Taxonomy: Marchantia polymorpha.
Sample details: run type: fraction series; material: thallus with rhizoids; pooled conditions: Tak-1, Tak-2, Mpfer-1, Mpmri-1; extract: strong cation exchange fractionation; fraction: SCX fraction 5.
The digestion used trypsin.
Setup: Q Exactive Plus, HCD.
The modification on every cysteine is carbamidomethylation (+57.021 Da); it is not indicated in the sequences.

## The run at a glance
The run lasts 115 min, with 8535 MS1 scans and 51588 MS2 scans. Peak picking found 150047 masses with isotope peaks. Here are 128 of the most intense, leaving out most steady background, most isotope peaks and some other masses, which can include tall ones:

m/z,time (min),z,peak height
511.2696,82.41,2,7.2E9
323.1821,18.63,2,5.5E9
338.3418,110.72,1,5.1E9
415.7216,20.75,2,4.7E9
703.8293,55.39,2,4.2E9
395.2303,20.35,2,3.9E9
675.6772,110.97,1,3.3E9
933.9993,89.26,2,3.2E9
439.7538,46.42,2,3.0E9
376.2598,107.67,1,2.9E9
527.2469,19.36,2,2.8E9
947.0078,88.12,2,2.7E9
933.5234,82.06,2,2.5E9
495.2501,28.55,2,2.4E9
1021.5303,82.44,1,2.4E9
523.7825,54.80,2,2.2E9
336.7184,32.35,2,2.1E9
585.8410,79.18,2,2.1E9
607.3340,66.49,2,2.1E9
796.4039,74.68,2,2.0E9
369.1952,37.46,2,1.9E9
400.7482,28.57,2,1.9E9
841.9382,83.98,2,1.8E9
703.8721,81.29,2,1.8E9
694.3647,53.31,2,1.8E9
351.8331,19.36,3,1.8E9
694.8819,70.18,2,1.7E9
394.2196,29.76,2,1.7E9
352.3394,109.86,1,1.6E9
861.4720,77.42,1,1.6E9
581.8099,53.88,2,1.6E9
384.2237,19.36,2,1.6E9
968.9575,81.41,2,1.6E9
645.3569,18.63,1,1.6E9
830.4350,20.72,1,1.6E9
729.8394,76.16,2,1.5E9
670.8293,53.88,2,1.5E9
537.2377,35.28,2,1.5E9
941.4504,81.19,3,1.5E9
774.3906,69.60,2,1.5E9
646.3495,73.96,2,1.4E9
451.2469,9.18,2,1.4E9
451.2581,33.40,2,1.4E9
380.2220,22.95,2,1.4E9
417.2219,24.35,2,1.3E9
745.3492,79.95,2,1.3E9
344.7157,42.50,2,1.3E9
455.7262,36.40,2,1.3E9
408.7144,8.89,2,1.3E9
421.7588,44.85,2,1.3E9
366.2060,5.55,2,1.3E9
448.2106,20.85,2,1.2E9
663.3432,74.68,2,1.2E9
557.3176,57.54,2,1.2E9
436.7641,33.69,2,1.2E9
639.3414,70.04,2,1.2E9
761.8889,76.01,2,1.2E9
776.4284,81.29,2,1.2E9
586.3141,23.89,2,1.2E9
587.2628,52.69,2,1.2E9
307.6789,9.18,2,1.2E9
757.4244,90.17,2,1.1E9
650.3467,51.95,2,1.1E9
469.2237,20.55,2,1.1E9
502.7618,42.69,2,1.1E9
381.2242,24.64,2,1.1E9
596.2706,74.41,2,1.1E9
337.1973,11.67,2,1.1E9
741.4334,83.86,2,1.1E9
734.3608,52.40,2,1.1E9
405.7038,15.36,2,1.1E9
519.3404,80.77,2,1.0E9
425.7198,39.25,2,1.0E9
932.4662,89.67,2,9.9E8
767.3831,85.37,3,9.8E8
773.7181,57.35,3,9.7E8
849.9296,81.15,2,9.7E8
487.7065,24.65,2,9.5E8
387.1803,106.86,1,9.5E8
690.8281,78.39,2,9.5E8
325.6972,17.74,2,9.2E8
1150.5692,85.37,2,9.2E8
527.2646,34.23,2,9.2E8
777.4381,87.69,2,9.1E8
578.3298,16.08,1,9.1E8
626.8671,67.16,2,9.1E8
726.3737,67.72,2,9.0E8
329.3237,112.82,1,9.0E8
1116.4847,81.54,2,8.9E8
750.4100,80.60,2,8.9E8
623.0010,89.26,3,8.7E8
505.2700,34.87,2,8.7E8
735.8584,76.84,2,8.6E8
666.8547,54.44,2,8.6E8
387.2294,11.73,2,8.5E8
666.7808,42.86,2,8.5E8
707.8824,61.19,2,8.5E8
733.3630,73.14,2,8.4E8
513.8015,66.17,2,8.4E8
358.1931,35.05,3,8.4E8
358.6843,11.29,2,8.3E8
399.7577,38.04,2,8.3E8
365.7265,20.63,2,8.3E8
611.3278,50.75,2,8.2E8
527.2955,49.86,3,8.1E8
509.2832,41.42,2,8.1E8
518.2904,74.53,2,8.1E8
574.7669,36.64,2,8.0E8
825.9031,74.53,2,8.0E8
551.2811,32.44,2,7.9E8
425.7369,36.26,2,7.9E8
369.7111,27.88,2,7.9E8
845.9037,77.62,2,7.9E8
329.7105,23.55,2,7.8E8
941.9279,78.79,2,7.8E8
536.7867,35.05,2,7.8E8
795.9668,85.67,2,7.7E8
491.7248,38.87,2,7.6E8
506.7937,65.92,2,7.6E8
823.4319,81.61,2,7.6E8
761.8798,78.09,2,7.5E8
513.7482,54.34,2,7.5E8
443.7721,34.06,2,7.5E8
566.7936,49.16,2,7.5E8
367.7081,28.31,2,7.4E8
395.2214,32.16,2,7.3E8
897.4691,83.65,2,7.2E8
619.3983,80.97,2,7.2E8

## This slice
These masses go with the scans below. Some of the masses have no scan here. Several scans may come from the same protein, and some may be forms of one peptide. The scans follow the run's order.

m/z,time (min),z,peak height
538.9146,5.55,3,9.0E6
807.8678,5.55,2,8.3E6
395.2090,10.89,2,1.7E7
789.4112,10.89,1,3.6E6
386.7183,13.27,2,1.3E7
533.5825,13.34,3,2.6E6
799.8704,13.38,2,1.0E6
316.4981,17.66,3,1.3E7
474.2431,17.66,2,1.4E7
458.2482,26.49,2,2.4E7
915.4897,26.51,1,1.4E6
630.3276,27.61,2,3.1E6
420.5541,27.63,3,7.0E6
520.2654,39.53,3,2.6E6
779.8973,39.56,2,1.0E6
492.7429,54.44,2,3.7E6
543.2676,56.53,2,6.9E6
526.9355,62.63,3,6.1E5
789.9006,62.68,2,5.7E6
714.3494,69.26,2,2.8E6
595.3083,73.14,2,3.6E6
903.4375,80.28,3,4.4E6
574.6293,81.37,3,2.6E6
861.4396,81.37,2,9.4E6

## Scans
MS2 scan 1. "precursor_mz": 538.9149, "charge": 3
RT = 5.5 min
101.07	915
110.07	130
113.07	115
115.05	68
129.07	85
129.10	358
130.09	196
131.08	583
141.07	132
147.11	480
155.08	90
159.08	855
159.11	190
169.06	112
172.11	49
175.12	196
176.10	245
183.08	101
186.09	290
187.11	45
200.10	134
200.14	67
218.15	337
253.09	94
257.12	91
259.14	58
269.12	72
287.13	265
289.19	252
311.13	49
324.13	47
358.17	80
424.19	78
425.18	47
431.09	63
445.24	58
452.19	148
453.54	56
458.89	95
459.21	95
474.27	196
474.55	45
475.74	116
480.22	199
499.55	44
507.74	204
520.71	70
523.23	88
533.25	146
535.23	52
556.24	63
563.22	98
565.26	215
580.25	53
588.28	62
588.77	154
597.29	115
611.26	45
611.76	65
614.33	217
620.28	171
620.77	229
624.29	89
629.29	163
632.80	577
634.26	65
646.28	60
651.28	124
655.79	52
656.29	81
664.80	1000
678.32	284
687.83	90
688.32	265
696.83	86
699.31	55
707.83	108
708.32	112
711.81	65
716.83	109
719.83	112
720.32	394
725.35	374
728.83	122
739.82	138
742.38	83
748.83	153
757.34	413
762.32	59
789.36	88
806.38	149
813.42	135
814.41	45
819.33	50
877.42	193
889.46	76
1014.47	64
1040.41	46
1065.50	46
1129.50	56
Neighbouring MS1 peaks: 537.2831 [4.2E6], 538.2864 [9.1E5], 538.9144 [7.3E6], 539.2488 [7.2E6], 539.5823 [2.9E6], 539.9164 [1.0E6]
Proposed peptide: TGQAQDHAQGM[Oxidation]GQAAK (99%)
Source protein: Uncharacterized protein (AXG93_4360s1010, A0A176W2R1)
Marked peaks: 101.07 is Imm-Q; 110.07 is Imm-H; 129.10 is y1-H2O; 130.09 is y1-NH3; 131.08 is a2; 141.07 is b2-H2O; 147.11 is y1; 159.08 is b2; 172.11 is int QA-CO; 186.09 is int GQ; 200.10 is int QA; 200.14 is y2-H2O; 218.15 is y2; 253.09 is int DH; 257.12 is int GQA; 259.14 is a3; 269.12 is b3-H2O; 287.13 is b3; 289.19 is y3; 324.13 is int DHA; 358.17 is b4; 452.19 is int AQDH; 475.74 is y10-CH4SO^2+; 507.74 is y10^2+; 533.25 is y11-CH4SO^2+; 565.26 is y11^2+; 597.29 is y12-CH4SO^2+; 614.33 is y7-CH4SO; 620.28 is y12-H2O^2+; 620.77 is y12-NH3^2+; 629.29 is y12^2+; 632.80 is y13-CH4SO^2+; 655.79 is y13-H2O^2+; 656.29 is y13-NH3^2+; 664.80 is y13^2+; 678.32 is y7; 696.83 is y14-CH4SO^2+; 719.83 is y14-H2O^2+; 725.35 is y15-CH4SO^2+; 728.83 is y14^2+; 742.38 is y8-CH4SO; 748.83 is y15-NH3^2+; 757.34 is y15^2+; 789.36 is y8-NH3; 806.38 is y8; 813.42 is y9-CH4SO; 877.42 is y9; 1014.47 is y10; 1065.50 is y11-CH4SO; 1129.50 is y11

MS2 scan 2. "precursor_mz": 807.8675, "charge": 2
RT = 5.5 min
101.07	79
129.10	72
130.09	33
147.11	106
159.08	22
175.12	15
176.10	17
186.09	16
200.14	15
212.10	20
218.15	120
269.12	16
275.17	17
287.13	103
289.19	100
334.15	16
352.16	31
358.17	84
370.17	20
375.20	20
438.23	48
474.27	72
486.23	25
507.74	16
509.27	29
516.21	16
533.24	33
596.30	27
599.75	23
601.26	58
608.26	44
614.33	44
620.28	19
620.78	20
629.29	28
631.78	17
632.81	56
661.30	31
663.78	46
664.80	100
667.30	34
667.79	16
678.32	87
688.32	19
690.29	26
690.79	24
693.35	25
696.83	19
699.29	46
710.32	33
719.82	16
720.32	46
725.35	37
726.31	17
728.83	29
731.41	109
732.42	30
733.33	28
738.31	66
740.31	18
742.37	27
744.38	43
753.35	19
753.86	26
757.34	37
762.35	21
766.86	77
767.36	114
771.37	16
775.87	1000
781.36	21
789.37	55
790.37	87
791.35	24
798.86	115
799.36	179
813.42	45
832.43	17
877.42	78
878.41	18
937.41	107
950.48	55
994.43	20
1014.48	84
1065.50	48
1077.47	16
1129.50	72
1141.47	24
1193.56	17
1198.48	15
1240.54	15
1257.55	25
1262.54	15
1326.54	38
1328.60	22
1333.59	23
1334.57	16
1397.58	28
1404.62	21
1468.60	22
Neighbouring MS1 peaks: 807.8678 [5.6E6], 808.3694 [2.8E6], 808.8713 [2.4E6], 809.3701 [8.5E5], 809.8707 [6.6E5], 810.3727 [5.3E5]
Same neutral mass as scan 1, at another charge and at about the same time. Shared peaks include that scan's y9, y10, y10^2+, y11, y12^2+, y13^2+, y14^2+ and y15^2+.
Proposed peptide: TGQAQDHAQGM[Oxidation]GQAAK (99%)
Source protein: Uncharacterized protein (AXG93_4360s1010, A0A176W2R1)
Marked peaks: 101.07 is Imm-Q; 129.10 is y1-H2O; 130.09 is y1-NH3; 147.11 is y1; 159.08 is b2; 186.09 is int GQ; 200.14 is y2-H2O; 218.15 is y2; 269.12 is b3-H2O; 287.13 is b3; 289.19 is y3; 358.17 is b4; 474.27 is y5; 486.23 is b5; 507.74 is y10^2+; 599.75 is b12^2+; 601.26 is b6; 614.33 is y7-CH4SO; 620.28 is y12-H2O^2+; 620.78 is y12-NH3^2+; 629.29 is y12^2+; 632.81 is y13-CH4SO^2+; 661.30 is y7-NH3; 663.78 is b13^2+; 664.80 is y13^2+; 678.32 is y7; 690.29 is b14-H2O^2+; 690.79 is b14-NH3^2+; 696.83 is y14-CH4SO^2+; 699.29 is b14^2+; 710.32 is a7; 719.82 is y14-H2O^2+; 728.83 is y14^2+; 738.31 is b7; 757.34 is y15^2+; 775.87 is prec-CH4SO^2+; 791.35 is b8-H2O; 798.86 is prec-H2O^2+; 799.36 is prec-NH3^2+; 813.42 is y9-CH4SO; 877.42 is y9; 937.41 is b9; 950.48 is y10-CH4SO; 994.43 is b10; 1014.48 is y10; 1065.50 is y11-CH4SO; 1077.47 is b11-CH4SO; 1129.50 is y11; 1141.47 is b11; 1193.56 is y12-CH4SO; 1198.48 is b12; 1240.54 is y12-NH3; 1326.54 is b13; 1328.60 is y13; 1333.59 is b14-CH4SO; 1397.58 is b14; 1404.62 is b15-CH4SO

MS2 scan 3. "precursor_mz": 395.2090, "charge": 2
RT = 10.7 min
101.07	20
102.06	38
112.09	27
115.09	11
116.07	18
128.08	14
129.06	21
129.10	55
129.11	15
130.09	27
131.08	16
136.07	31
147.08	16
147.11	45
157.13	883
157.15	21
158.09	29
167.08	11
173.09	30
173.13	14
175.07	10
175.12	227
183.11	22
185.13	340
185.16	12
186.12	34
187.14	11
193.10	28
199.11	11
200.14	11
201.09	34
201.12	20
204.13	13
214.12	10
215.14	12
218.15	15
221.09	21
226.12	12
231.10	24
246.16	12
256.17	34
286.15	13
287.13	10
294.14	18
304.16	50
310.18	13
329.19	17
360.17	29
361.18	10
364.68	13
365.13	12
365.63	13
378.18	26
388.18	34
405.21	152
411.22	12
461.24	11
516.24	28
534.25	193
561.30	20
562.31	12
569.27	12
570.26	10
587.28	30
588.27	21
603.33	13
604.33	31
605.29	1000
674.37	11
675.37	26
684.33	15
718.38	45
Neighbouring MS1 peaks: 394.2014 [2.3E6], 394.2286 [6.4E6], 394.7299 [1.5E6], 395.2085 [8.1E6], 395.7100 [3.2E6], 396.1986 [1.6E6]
Proposed peptide: ALAETER (99%)
Source protein: Flotillin-like (AXG93_2189s1430, A0A176WQX3)
Marked peaks: 102.06 is Imm-E; 112.09 is Imm-R-NH3; 157.13 is a2; 158.09 is y1-NH3; 173.09 is int AE-CO; 175.12 is y1; 185.13 is b2; 201.09 is int AE; 231.10 is int ET; 256.17 is b3; 286.15 is y2-H2O; 287.13 is y2-NH3; 294.14 is y5-H2O^2+; 304.16 is y2; 388.18 is y3-NH3; 405.21 is y3; 516.24 is y4-H2O; 534.25 is y4; 587.28 is y5-H2O; 588.27 is y5-NH3; 605.29 is y5; 718.38 is y6

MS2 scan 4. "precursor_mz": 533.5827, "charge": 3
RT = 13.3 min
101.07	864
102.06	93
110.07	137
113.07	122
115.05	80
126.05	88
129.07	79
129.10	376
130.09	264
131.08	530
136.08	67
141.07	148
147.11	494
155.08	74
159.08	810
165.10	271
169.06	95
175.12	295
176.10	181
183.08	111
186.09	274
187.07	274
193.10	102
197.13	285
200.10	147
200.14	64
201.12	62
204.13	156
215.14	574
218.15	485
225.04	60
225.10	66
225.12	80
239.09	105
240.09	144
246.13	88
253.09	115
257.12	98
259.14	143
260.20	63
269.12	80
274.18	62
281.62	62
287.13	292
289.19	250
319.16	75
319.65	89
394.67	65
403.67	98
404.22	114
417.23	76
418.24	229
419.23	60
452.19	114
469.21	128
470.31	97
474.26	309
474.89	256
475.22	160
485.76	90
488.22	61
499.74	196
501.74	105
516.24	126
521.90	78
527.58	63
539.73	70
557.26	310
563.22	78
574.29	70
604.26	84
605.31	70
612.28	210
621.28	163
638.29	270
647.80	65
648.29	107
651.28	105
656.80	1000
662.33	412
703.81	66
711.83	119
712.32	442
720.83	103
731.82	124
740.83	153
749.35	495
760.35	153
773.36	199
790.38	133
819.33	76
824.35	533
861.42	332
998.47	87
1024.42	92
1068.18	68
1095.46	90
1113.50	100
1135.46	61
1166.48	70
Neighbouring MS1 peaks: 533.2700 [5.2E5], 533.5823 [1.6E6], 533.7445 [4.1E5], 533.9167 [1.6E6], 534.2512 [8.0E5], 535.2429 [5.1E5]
Relative to scan 2, the neutral mass is about 15.99 Da lighter. Recurring here: that scan's b2, b3, y1, y2, y3 and y5. Moved by the same mass, divided by the ion's charge: scan 2's y7 to 662.33, y9 to 861.42, y10 to 998.47, y10^2+ to 499.74, y11 to 1113.50.
Proposed peptide: TGQAQDHAQGMGQAAK (99%)
Source protein: Uncharacterized protein (AXG93_4360s1010, A0A176W2R1)
Marked peaks: 101.07 is Imm-Q; 110.07 is Imm-H; 129.10 is y1-H2O; 130.09 is y1-NH3; 131.08 is a2; 141.07 is b2-H2O; 147.11 is y1; 159.08 is b2; 186.09 is int GQ; 200.10 is int QA; 200.14 is y2-H2O; 201.12 is y2-NH3; 218.15 is y2; 253.09 is int DH; 257.12 is int GQA; 259.14 is a3; 269.12 is b3-H2O; 287.13 is b3; 289.19 is y3; 452.19 is int AQDH; 469.21 is b9^2+; 474.26 is y5; 499.74 is y10^2+; 527.58 is prec-H2O^3+; 557.26 is y11^2+; 605.31 is y6; 612.28 is y12-H2O^2+; 621.28 is y12^2+; 647.80 is y13-H2O^2+; 648.29 is y13-NH3^2+; 656.80 is y13^2+; 662.33 is y7; 711.83 is y14-H2O^2+; 712.32 is y14-NH3^2+; 720.83 is y14^2+; 740.83 is y15-NH3^2+; 749.35 is y15^2+; 773.36 is y8-NH3; 790.38 is y8; 861.42 is y9; 998.47 is y10; 1113.50 is y11

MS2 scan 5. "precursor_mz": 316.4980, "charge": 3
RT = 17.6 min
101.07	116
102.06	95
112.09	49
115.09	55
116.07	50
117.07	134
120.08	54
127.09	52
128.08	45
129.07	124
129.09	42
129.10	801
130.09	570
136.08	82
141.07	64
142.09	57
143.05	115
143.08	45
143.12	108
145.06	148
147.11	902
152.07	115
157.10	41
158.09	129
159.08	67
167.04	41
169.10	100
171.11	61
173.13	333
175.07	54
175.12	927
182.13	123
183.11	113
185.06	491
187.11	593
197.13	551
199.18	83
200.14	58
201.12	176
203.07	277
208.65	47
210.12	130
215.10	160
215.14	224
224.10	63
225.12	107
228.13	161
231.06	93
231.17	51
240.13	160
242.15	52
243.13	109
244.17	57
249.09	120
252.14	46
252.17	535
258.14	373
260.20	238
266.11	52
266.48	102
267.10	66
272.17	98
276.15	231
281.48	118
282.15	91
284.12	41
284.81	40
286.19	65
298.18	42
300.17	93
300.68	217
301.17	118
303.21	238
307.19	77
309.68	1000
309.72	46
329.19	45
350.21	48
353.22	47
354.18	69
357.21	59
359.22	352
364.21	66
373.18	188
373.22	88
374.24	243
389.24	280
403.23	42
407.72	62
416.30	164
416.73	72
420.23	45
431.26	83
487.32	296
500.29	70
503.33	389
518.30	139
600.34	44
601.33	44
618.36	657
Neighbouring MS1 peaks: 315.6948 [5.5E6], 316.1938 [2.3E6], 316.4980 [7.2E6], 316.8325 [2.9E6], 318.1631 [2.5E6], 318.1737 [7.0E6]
Proposed peptide: DDVDSLKR (99%)
Source protein: Flotillin-like (AXG93_2189s1430, A0A176WQX3)
Marked peaks: 112.09 is Imm-R-NH3; 158.09 is y1-NH3; 175.12 is y1; 200.14 is y3-NH3^2+; 203.07 is a2; 208.65 is y3^2+; 231.06 is b2; 252.17 is y4^2+; 286.19 is y2-NH3; 300.68 is y5-H2O^2+; 301.17 is y5-NH3^2+; 303.21 is y2; 309.68 is y5^2+; 350.21 is y6-H2O^2+; 359.22 is y6^2+; 407.72 is y7-H2O^2+; 416.30 is y3; 416.73 is y7^2+; 503.33 is y4; 600.34 is y5-H2O; 601.33 is y5-NH3; 618.36 is y5

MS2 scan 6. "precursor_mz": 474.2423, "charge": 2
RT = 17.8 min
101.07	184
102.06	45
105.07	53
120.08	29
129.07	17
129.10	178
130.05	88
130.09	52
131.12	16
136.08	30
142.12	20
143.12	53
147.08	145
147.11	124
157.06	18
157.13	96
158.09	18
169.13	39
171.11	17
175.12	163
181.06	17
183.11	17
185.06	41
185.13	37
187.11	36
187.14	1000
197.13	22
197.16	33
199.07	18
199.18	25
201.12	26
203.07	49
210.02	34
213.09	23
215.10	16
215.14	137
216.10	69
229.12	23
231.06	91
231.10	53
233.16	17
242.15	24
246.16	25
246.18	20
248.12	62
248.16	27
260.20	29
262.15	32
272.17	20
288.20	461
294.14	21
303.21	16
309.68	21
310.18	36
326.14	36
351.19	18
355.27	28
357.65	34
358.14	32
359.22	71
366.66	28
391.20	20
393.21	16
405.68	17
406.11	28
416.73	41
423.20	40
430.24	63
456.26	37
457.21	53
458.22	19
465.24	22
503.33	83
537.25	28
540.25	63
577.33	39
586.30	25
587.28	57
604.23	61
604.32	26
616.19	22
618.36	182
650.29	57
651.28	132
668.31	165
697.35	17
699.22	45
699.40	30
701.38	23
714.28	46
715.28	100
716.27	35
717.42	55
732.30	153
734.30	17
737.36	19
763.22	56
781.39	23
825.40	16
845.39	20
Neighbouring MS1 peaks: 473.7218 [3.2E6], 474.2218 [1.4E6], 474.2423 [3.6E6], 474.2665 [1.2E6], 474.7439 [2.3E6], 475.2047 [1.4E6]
The same neutral mass as scan 5, at another charge and at about the same time. Recurring here: scan 5's b2, y1, y2, y4, y5, y5^2+, y6^2+ and y7^2+.
Proposed peptide: DDVDSLKR (90%)
Source protein: Flotillin-like (AXG93_2189s1430, A0A176WQX3)
Marked peaks: 158.09 is y1-NH3; 175.12 is y1; 203.07 is a2; 231.06 is b2; 303.21 is y2; 309.68 is y5^2+; 359.22 is y6^2+; 416.73 is y7^2+; 503.33 is y4; 618.36 is y5; 717.42 is y6

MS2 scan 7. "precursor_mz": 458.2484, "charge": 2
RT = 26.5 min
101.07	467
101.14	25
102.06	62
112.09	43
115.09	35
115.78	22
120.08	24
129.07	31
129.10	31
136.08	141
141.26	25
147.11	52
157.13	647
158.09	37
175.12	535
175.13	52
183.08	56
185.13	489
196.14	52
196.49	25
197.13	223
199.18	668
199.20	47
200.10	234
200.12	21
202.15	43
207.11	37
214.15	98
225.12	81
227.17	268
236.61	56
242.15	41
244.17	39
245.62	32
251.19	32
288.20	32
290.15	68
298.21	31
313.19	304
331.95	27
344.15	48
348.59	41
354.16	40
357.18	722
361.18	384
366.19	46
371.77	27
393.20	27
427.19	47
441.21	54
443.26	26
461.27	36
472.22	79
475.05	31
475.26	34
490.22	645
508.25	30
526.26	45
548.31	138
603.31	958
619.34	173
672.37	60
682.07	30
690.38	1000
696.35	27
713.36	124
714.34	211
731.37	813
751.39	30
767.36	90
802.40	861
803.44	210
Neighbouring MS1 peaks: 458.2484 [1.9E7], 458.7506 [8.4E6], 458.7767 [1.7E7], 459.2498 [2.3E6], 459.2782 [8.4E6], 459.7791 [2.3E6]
Proposed peptide: IAQIEADR (99%)
Source protein: Flotillin-like (AXG93_2189s1430, A0A176WQX3)
Marked peaks: 101.07 is Imm-Q; 102.06 is Imm-E; 112.09 is Imm-R-NH3; 157.13 is a2; 158.09 is y1-NH3; 175.12 is y1; 185.13 is b2; 200.10 is int AQ; 214.15 is int QI-CO; 236.61 is y4-H2O^2+; 242.15 is int QI; 245.62 is y4^2+; 290.15 is y2; 313.19 is b3; 344.15 is y3-NH3; 357.18 is y6-H2O^2+; 361.18 is y3; 366.19 is y6^2+; 393.20 is y7-NH3^2+; 472.22 is y4-H2O; 490.22 is y4; 603.31 is y5; 713.36 is y6-H2O; 714.34 is y6-NH3; 731.37 is y6; 802.40 is y7
Apparently also in the isolation window: ILAASGGTVK (2+), giving 147.11 is y1; 227.17 is b2; 298.21 is b3; 461.27 is y5; 548.31 is y6; 619.34 is y7; 690.38 is y8

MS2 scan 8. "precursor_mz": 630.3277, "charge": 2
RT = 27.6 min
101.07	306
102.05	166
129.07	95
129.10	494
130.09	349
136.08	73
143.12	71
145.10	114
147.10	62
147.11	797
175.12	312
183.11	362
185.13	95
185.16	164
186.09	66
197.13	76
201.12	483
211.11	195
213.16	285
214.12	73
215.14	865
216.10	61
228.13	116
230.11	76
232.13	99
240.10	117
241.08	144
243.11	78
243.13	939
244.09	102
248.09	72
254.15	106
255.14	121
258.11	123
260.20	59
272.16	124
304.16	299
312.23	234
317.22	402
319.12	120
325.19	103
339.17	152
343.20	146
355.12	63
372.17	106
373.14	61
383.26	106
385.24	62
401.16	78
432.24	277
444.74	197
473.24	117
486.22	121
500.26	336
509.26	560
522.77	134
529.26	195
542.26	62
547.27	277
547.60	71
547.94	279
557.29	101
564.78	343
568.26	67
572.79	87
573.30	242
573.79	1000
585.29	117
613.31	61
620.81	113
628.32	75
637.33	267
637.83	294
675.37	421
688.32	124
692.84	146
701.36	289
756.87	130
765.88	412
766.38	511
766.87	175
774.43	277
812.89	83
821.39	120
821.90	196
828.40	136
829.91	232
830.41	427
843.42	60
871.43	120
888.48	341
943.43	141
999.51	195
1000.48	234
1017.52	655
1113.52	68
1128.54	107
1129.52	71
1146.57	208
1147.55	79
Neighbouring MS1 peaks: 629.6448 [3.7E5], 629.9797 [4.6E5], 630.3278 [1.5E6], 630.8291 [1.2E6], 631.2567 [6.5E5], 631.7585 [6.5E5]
Proposed peptide: IEENVKDDGIK (99%)
Source protein: TOG domain-containing protein (Mp_5g17750, A0AAF6BJG2)
Marked peaks: 102.05 is Imm-E; 129.10 is y1-H2O; 130.09 is y1-NH3; 147.11 is y1; 214.12 is int NV; 215.14 is a2; 216.10 is int EN-CO; 243.13 is b2; 244.09 is int EN; 260.20 is y2; 317.22 is y3; 343.20 is int VKD; 355.12 is int EEN-H2O; 372.17 is b3; 373.14 is int EEN; 401.16 is int DDGI; 432.24 is y4; 444.74 is y8^2+; 486.22 is b4; 500.26 is y9-H2O^2+; 509.26 is y9^2+; 529.26 is y5-H2O; 547.27 is y5; 557.29 is a5; 564.78 is y10-H2O^2+; 568.26 is b5-NH3; 573.79 is y10^2+; 585.29 is b5; 675.37 is y6; 774.43 is y7; 828.40 is b7; 888.48 is y8; 943.43 is b8; 999.51 is y9-H2O; 1017.52 is y9; 1113.52 is b10; 1128.54 is y10-H2O; 1129.52 is y10-NH3; 1146.57 is y10

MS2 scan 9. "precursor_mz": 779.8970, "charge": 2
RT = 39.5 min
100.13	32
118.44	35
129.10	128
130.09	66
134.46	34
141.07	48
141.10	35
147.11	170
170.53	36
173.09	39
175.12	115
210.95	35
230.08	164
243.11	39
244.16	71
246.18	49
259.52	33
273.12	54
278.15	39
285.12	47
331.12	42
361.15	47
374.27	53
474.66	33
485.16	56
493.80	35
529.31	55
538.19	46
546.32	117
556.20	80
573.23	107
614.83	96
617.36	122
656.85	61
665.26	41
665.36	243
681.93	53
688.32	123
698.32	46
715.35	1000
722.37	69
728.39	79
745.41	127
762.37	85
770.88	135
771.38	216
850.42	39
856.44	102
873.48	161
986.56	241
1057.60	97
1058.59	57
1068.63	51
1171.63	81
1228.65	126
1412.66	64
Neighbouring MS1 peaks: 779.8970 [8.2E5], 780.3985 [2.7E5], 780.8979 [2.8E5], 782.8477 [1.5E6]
Proposed peptide: DNTGNALQQAGDKVK (99%)
Source protein: Uncharacterized protein (AXG93_4360s1010, A0A176W2R1)
Marked peaks: 129.10 is y1-H2O; 130.09 is y1-NH3; 147.11 is y1; 230.08 is b2; 243.11 is int GNA; 246.18 is y2; 273.12 is int NTG; 331.12 is b3; 374.27 is y3; 485.16 is b5-NH3; 529.31 is y10^2+; 546.32 is y5; 556.20 is b6-NH3; 573.23 is b6; 614.83 is y12^2+; 617.36 is y6; 656.85 is y13-NH3^2+; 665.36 is y13^2+; 698.32 is b14-NH3^2+; 722.37 is y14^2+; 728.39 is y7-NH3; 745.41 is y7; 770.88 is prec-H2O^2+; 771.38 is prec-NH3^2+; 856.44 is y8-NH3; 873.48 is y8; 986.56 is y9; 1057.60 is y10; 1171.63 is y11; 1228.65 is y12; 1412.66 is b14

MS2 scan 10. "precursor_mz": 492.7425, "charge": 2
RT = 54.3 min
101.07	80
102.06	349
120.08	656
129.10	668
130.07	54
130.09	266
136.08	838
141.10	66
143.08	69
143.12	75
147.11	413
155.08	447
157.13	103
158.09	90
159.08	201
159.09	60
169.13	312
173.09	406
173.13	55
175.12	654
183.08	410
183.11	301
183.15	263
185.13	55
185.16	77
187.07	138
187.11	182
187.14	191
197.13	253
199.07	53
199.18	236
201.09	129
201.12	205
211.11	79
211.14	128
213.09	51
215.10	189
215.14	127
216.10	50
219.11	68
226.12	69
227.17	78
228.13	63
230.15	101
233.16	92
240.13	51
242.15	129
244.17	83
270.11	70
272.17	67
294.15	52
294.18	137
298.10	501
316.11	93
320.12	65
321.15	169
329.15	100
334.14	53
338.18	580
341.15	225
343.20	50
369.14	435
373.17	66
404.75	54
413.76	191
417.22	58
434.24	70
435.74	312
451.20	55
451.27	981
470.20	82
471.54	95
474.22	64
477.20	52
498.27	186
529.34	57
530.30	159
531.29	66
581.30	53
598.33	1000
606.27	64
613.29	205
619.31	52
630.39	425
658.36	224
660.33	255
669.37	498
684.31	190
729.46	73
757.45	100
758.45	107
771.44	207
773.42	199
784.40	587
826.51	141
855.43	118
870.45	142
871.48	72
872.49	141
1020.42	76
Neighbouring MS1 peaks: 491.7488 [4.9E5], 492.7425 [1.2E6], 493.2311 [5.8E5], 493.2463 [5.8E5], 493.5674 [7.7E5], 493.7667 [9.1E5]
Proposed peptide: EADAFLYR (99%)
Source protein: Flotillin-like (AXG93_2189s1430, A0A176WQX3)
Marked peaks: 102.06 is a1; 120.08 is Imm-F; 136.08 is Imm-Y; 158.09 is y1-NH3; 159.08 is int AD-CO; 173.09 is a2; 175.12 is y1; 183.08 is b2-H2O; 187.07 is int AD; 201.09 is b2; 219.11 is int AF; 298.10 is b3-H2O; 316.11 is b3; 321.15 is y2-NH3; 334.14 is int DAF; 338.18 is y2; 369.14 is b4-H2O; 434.24 is y3-NH3; 451.27 is y3; 581.30 is y4-NH3; 598.33 is y4; 669.37 is y5; 784.40 is y6; 855.43 is y7

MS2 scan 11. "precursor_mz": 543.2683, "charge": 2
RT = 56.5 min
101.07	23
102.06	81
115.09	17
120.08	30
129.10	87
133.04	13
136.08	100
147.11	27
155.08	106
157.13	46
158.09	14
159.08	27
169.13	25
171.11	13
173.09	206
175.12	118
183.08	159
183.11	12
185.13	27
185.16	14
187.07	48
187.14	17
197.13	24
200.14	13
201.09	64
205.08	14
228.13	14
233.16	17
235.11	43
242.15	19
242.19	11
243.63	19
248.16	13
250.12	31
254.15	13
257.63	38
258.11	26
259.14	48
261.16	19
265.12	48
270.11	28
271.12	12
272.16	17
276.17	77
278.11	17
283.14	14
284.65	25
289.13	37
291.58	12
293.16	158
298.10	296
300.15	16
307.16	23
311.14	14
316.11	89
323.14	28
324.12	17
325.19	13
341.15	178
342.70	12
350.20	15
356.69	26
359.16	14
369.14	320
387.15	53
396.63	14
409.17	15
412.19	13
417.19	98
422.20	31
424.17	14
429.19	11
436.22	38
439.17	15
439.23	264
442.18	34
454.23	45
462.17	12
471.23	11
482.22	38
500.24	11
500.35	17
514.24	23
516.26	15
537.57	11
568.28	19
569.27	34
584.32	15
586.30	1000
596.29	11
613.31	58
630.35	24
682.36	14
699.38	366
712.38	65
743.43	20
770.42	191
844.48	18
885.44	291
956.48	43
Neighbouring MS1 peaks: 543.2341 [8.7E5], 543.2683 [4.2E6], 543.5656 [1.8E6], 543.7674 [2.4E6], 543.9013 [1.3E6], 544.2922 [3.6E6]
Proposed peptide: EADAIFYTR (99%)
Source protein: Flotillin-like (AXG93_2189s1430, A0A176WQX3)
Marked peaks: 102.06 is a1; 120.08 is Imm-F; 136.08 is Imm-Y; 157.13 is int AI-CO; 158.09 is y1-NH3; 159.08 is int AD-CO; 173.09 is a2; 175.12 is y1; 183.08 is b2-H2O; 185.13 is int AI; 187.07 is int AD; 201.09 is b2; 233.16 is int IF-CO; 258.11 is int ADA; 259.14 is y2-NH3; 261.16 is int IF; 265.12 is int YT; 276.17 is y2; 283.14 is int FY-CO; 284.65 is y4-H2O^2+; 298.10 is b3-H2O; 300.15 is int DAI; 311.14 is int FY; 316.11 is b3; 350.20 is y5^2+; 359.16 is a4; 369.14 is b4-H2O; 387.15 is b4; 412.19 is int FYT; 422.20 is y3-NH3; 439.23 is y3; 482.22 is b5-H2O; 500.24 is b5; 568.28 is y4-H2O; 569.27 is y4-NH3; 586.30 is y4; 682.36 is y5-NH3; 699.38 is y5; 770.42 is y6; 885.44 is y7; 956.48 is y8

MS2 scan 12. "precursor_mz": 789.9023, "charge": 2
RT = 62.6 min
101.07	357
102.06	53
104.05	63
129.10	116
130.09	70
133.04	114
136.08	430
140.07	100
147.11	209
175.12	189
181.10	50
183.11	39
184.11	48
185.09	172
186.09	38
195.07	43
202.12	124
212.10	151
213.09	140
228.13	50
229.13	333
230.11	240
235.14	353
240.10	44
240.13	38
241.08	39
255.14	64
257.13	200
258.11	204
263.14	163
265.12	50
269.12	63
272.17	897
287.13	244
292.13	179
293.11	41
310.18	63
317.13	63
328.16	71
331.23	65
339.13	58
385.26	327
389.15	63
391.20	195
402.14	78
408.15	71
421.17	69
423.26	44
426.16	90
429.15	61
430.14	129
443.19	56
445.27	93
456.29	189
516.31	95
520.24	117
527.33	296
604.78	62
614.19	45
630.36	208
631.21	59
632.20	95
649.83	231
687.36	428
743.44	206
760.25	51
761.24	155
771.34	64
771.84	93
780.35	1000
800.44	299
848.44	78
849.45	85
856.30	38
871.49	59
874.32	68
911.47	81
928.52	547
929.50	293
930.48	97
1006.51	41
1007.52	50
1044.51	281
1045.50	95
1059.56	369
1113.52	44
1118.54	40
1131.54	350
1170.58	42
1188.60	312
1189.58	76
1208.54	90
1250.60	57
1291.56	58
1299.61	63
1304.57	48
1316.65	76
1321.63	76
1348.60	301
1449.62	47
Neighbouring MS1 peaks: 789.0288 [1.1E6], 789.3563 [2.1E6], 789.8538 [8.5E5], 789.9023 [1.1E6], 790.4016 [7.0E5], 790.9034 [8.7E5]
Proposed peptide: VYQEMGQINANAIK (99%)
Source protein: Flotillin-like (AXG93_2189s1430, A0A176WQX3)
Marked peaks: 101.07 is Imm-Q; 102.06 is Imm-E; 104.05 is Imm-M; 129.10 is y1-H2O; 130.09 is y1-NH3; 136.08 is Imm-Y; 147.11 is y1; 235.14 is a2; 263.14 is b2; 317.13 is int MGQ; 331.23 is y3; 389.15 is int QEM; 391.20 is b3; 421.17 is int YQE; 445.27 is y4; 516.31 is y5; 520.24 is b4; 630.36 is y6; 649.83 is y12-H2O^2+; 743.44 is y7; 871.49 is y8; 928.52 is y9; 1059.56 is y10; 1188.60 is y11
Apparently also in the isolation window: QTGCSDELCAALPR (2+), giving 175.12 is y1; 230.11 is b2; 272.17 is y2; 287.13 is b3; 385.26 is y3; 456.29 is y4; 527.33 is y5; 687.36 is y6; 800.44 is y7; 1044.51 is y9; 1131.54 is y10; 1348.60 is y12

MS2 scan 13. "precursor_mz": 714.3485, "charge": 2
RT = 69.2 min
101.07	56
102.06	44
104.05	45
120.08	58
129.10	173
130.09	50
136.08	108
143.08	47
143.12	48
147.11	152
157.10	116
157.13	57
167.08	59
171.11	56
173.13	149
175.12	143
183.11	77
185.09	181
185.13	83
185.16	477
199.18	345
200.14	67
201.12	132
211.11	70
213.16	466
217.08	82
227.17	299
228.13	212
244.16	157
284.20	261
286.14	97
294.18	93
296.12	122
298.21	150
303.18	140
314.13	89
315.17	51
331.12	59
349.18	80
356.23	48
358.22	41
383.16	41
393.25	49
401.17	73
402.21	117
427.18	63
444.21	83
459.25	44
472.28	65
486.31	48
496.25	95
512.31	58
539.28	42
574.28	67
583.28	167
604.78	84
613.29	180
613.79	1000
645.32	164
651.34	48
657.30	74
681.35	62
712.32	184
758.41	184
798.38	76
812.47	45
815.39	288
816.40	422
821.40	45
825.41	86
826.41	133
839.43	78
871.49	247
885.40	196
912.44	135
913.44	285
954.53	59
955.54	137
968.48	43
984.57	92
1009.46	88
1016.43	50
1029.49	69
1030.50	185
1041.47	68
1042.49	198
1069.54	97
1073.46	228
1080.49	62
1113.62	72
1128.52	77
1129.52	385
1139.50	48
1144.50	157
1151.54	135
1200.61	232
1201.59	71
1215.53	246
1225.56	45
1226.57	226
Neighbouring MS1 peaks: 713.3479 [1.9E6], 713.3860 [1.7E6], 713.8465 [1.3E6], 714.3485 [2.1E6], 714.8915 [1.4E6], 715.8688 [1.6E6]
Proposed peptide: VLAAGMSM[Oxidation]EEVFK (99%)
Source protein: Flotillin-like (AXG93_2189s1430, A0A176WQX3)
Marked peaks: 102.06 is Imm-E; 104.05 is Imm-M; 120.08 is Imm-F; 129.10 is y1-H2O; 130.09 is y1-NH3; 147.11 is y1; 185.16 is a2; 213.16 is b2; 284.20 is b3; 294.18 is y2; 393.25 is y3; 651.34 is y5; 885.40 is y7; 1009.46 is y9-CH4SO; 1016.43 is y8; 1073.46 is y9; 1144.50 is y10; 1151.54 is y11-CH4SO; 1215.53 is y11
Apparently also in the isolation window: LLAVDVPTAGADQR (2+), giving 175.12 is y1; 227.17 is b2; 298.21 is b3; 303.18 is y2; 512.31 is b5; 815.39 is y8; 1029.49 is y10

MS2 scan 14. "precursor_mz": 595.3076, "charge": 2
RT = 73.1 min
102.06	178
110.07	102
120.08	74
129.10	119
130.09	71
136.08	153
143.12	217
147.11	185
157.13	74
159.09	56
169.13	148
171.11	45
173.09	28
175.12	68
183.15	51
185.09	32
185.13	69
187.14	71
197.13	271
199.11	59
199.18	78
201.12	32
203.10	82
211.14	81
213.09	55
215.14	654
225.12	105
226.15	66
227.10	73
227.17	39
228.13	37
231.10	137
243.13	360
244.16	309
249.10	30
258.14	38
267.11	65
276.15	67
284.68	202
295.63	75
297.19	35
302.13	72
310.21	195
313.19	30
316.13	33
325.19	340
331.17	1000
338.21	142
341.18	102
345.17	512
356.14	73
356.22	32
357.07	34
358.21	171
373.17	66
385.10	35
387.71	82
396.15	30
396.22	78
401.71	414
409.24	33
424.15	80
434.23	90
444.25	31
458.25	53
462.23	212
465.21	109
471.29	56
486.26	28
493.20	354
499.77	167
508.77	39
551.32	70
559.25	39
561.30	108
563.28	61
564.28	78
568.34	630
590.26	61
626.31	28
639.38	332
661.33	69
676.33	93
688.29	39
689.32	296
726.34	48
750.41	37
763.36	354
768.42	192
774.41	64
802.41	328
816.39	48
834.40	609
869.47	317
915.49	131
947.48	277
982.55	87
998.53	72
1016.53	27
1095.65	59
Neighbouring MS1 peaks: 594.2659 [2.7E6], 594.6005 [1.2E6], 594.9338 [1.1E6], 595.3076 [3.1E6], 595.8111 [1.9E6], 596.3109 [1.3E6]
Proposed peptide: ELIASDVWEK (99%)
Source protein: TOG domain-containing protein (Mp_5g17750, A0AAF6BJG2)
Marked peaks: 102.06 is a1; 129.10 is y1-H2O; 130.09 is y1-NH3; 147.11 is y1; 159.09 is Imm-W; 215.14 is a2; 225.12 is b2-H2O; 243.13 is b2; 258.14 is y2-H2O; 276.15 is y2; 302.13 is int SDV; 338.21 is b3-H2O; 356.22 is b3; 373.17 is int ASDV; 409.24 is b4-H2O; 462.23 is y3; 561.30 is y4; 676.33 is y5; 763.36 is y6; 816.39 is y7-H2O; 834.40 is y7; 947.48 is y8

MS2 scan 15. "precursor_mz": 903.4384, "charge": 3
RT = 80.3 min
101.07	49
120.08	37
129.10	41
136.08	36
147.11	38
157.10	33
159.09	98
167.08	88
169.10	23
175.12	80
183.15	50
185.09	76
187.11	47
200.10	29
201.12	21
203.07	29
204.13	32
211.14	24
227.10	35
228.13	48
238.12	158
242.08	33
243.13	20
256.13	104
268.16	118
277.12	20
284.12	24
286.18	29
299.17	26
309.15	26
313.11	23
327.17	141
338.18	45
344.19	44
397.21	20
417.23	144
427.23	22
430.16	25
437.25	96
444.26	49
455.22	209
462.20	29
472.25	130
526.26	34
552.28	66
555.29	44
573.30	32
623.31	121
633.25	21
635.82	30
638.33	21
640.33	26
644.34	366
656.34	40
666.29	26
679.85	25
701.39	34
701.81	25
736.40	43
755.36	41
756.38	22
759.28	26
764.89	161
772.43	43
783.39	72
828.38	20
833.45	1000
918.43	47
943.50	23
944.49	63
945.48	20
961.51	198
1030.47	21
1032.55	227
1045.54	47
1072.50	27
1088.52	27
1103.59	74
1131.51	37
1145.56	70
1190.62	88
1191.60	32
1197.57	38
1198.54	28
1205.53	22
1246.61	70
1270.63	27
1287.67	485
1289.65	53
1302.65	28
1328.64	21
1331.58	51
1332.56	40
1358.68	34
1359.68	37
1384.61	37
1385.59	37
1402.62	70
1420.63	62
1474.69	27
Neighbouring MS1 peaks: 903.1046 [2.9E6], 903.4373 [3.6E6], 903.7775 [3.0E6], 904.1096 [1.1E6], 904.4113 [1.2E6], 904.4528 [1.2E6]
Proposed peptide: VSVWTTGNSSADGSAPSAAQPIADVYR selected as M+1 (99%)
Source protein: Flotillin-like (AXG93_2189s1430, A0A176WQX3)
Marked peaks: 101.07 is Imm-Q; 136.08 is Imm-Y; 157.10 is int PS-CO; 159.09 is Imm-W; 167.08 is int PS-H2O; 169.10 is b2-H2O; 175.12 is y1; 183.15 is int PI-CO; 185.09 is int PS; 187.11 is b2; 200.10 is int AQ; 211.14 is int PI; 238.12 is int SAP-H2O; 256.13 is int SAP; 268.16 is b3-H2O; 286.18 is b3; 327.17 is int APSA; 338.18 is y2; 397.21 is int PIAD; 417.23 is y7^2+; 437.25 is y3; 444.26 is a4; 455.22 is int PSAAQ; 472.25 is b4; 552.28 is y4; 555.29 is b5-H2O; 573.30 is b5; 623.31 is y5; 635.82 is y12-NH3^2+; 644.34 is y12^2+; 656.34 is b6-H2O; 679.85 is y13^2+; 736.40 is y6; 828.38 is b8-NH3; 833.45 is y7; 943.50 is y8-H2O; 944.49 is y8-NH3; 961.51 is y8; 1032.55 is y9; 1072.50 is b11-H2O; 1103.59 is y10; 1190.62 is y11; 1270.63 is y12-NH3; 1287.67 is y12; 1331.58 is b14-H2O; 1332.56 is b14-NH3; 1402.62 is b15-H2O; 1420.63 is b15

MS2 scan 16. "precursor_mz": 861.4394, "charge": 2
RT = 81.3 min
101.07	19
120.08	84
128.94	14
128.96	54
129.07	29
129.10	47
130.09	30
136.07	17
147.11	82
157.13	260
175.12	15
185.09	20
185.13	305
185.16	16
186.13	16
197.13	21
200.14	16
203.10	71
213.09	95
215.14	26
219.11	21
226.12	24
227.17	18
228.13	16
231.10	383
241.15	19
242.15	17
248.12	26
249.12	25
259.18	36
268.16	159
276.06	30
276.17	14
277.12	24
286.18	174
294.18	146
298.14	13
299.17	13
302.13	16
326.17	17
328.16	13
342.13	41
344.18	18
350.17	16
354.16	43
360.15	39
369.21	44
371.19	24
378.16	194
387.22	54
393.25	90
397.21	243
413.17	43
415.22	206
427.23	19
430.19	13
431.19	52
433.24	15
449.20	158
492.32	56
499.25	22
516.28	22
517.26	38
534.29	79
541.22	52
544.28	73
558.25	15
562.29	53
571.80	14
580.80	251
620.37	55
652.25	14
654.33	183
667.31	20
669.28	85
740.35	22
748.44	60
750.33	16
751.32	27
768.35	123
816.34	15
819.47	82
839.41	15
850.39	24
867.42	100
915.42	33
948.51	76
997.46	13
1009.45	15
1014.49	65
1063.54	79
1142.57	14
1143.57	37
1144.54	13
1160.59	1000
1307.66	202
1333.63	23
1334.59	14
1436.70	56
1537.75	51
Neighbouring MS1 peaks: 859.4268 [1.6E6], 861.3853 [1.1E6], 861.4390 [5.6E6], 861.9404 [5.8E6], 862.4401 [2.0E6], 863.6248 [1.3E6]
Proposed peptide: AITEFPDEAQQVVFK (99%)
Source protein: TOG domain-containing protein (Mp_5g17750, A0AAF6BJG2)
Marked peaks: 101.07 is Imm-Q; 120.08 is Imm-F; 129.10 is y1-H2O; 130.09 is y1-NH3; 147.11 is y1; 157.13 is a2; 185.09 is int PD-CO; 185.13 is b2; 186.13 is b2 M+1; 197.13 is int IT-H2O; 200.14 is int QV-CO; 203.10 is int TE-CO; 213.09 is int PD; 215.14 is int IT; 228.13 is int QV; 231.10 is int TE; 249.12 is int EF-CO; 268.16 is b3-H2O; 276.17 is y2-H2O; 277.12 is int EF; 286.18 is b3; 294.18 is y2; 326.17 is int ITE-H2O; 328.16 is int AQQ; 342.13 is int PDE; 344.18 is int ITE; 360.15 is int FPD; 378.16 is int TEF; 387.22 is a4; 393.25 is y3; 397.21 is b4-H2O; 413.17 is int PDEA; 415.22 is b4; 427.23 is int AQQV; 492.32 is y4; 534.29 is a5; 541.22 is int PDEAQ; 544.28 is b5-H2O; 562.29 is b5; 571.80 is y10-H2O^2+; 580.80 is y10^2+; 620.37 is y5; 654.33 is y11^2+; 669.28 is int PDEAQQ; 748.44 is y6; 819.47 is y7; 948.51 is y8; 1063.54 is y9; 1142.57 is y10-H2O; 1143.57 is y10-NH3; 1160.59 is y10; 1307.66 is y11; 1436.70 is y12; 1537.75 is y13

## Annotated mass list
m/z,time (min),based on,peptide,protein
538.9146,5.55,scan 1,TGQAQDHAQGM[Oxidation]GQAAK,Uncharacterized protein (A0A176W2R1)
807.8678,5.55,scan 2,TGQAQDHAQGM[Oxidation]GQAAK,Uncharacterized protein (A0A176W2R1)
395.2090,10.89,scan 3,ALAETER,Flotillin-like (A0A176WQX3)
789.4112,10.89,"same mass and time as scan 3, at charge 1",ALAETER,Flotillin-like (A0A176WQX3)
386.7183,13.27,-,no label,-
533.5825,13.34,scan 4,TGQAQDHAQGMGQAAK,Uncharacterized protein (A0A176W2R1)
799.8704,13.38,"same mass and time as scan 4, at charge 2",TGQAQDHAQGMGQAAK,Uncharacterized protein (A0A176W2R1)
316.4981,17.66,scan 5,DDVDSLKR,Flotillin-like (A0A176WQX3)
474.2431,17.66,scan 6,DDVDSLKR,Flotillin-like (A0A176WQX3)
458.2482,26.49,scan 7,IAQIEADR,Flotillin-like (A0A176WQX3)
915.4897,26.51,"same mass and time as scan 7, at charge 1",IAQIEADR,Flotillin-like (A0A176WQX3)
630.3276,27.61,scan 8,IEENVKDDGIK,TOG domain-containing protein (A0AAF6BJG2)
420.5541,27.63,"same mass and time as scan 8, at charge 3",IEENVKDDGIK,TOG domain-containing protein (A0AAF6BJG2)
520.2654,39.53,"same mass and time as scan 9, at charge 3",DNTGNALQQAGDKVK,Uncharacterized protein (A0A176W2R1)
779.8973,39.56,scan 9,DNTGNALQQAGDKVK,Uncharacterized protein (A0A176W2R1)
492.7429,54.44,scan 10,EADAFLYR,Flotillin-like (A0A176WQX3)
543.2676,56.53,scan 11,EADAIFYTR,Flotillin-like (A0A176WQX3)
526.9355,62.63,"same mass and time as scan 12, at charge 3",VYQEMGQINANAIK,Flotillin-like (A0A176WQX3)
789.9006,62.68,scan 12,VYQEMGQINANAIK,Flotillin-like (A0A176WQX3)
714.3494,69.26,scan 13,VLAAGMSM[Oxidation]EEVFK,Flotillin-like (A0A176WQX3)
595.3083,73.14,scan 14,ELIASDVWEK,TOG domain-containing protein (A0AAF6BJG2)
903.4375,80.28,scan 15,VSVWTTGNSSADGSAPSAAQPIADVYR selected as M+1,Flotillin-like (A0A176WQX3)
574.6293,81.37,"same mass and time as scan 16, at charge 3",AITEFPDEAQQVVFK,TOG domain-containing protein (A0AAF6BJG2)
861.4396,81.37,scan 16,AITEFPDEAQQVVFK,TOG domain-containing protein (A0AAF6BJG2)

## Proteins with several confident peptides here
- Scans 1, 2, 4 and 9: 2 peptides of Uncharacterized protein (AXG93_4360s1010, A0A176W2R1). These scans cover residues 28-43 and 69-83 of its 168 residues.
- Scans 3, 5, 6, 7, 10, 11, 12, 13 and 15: 8 peptides of Flotillin-like (AXG93_2189s1430, A0A176WQX3). These scans cover residues 72-79, 108-120, 346-353, 371-377, 407-415, 425-432, 486-499 and 505-531 of its 572 residues.
- Scans 8, 14 and 16: 3 peptides of TOG domain-containing protein (Mp_5g17750, A0AAF6BJG2). These scans cover residues 50-59, 130-140 and 396-410 of its 640 residues.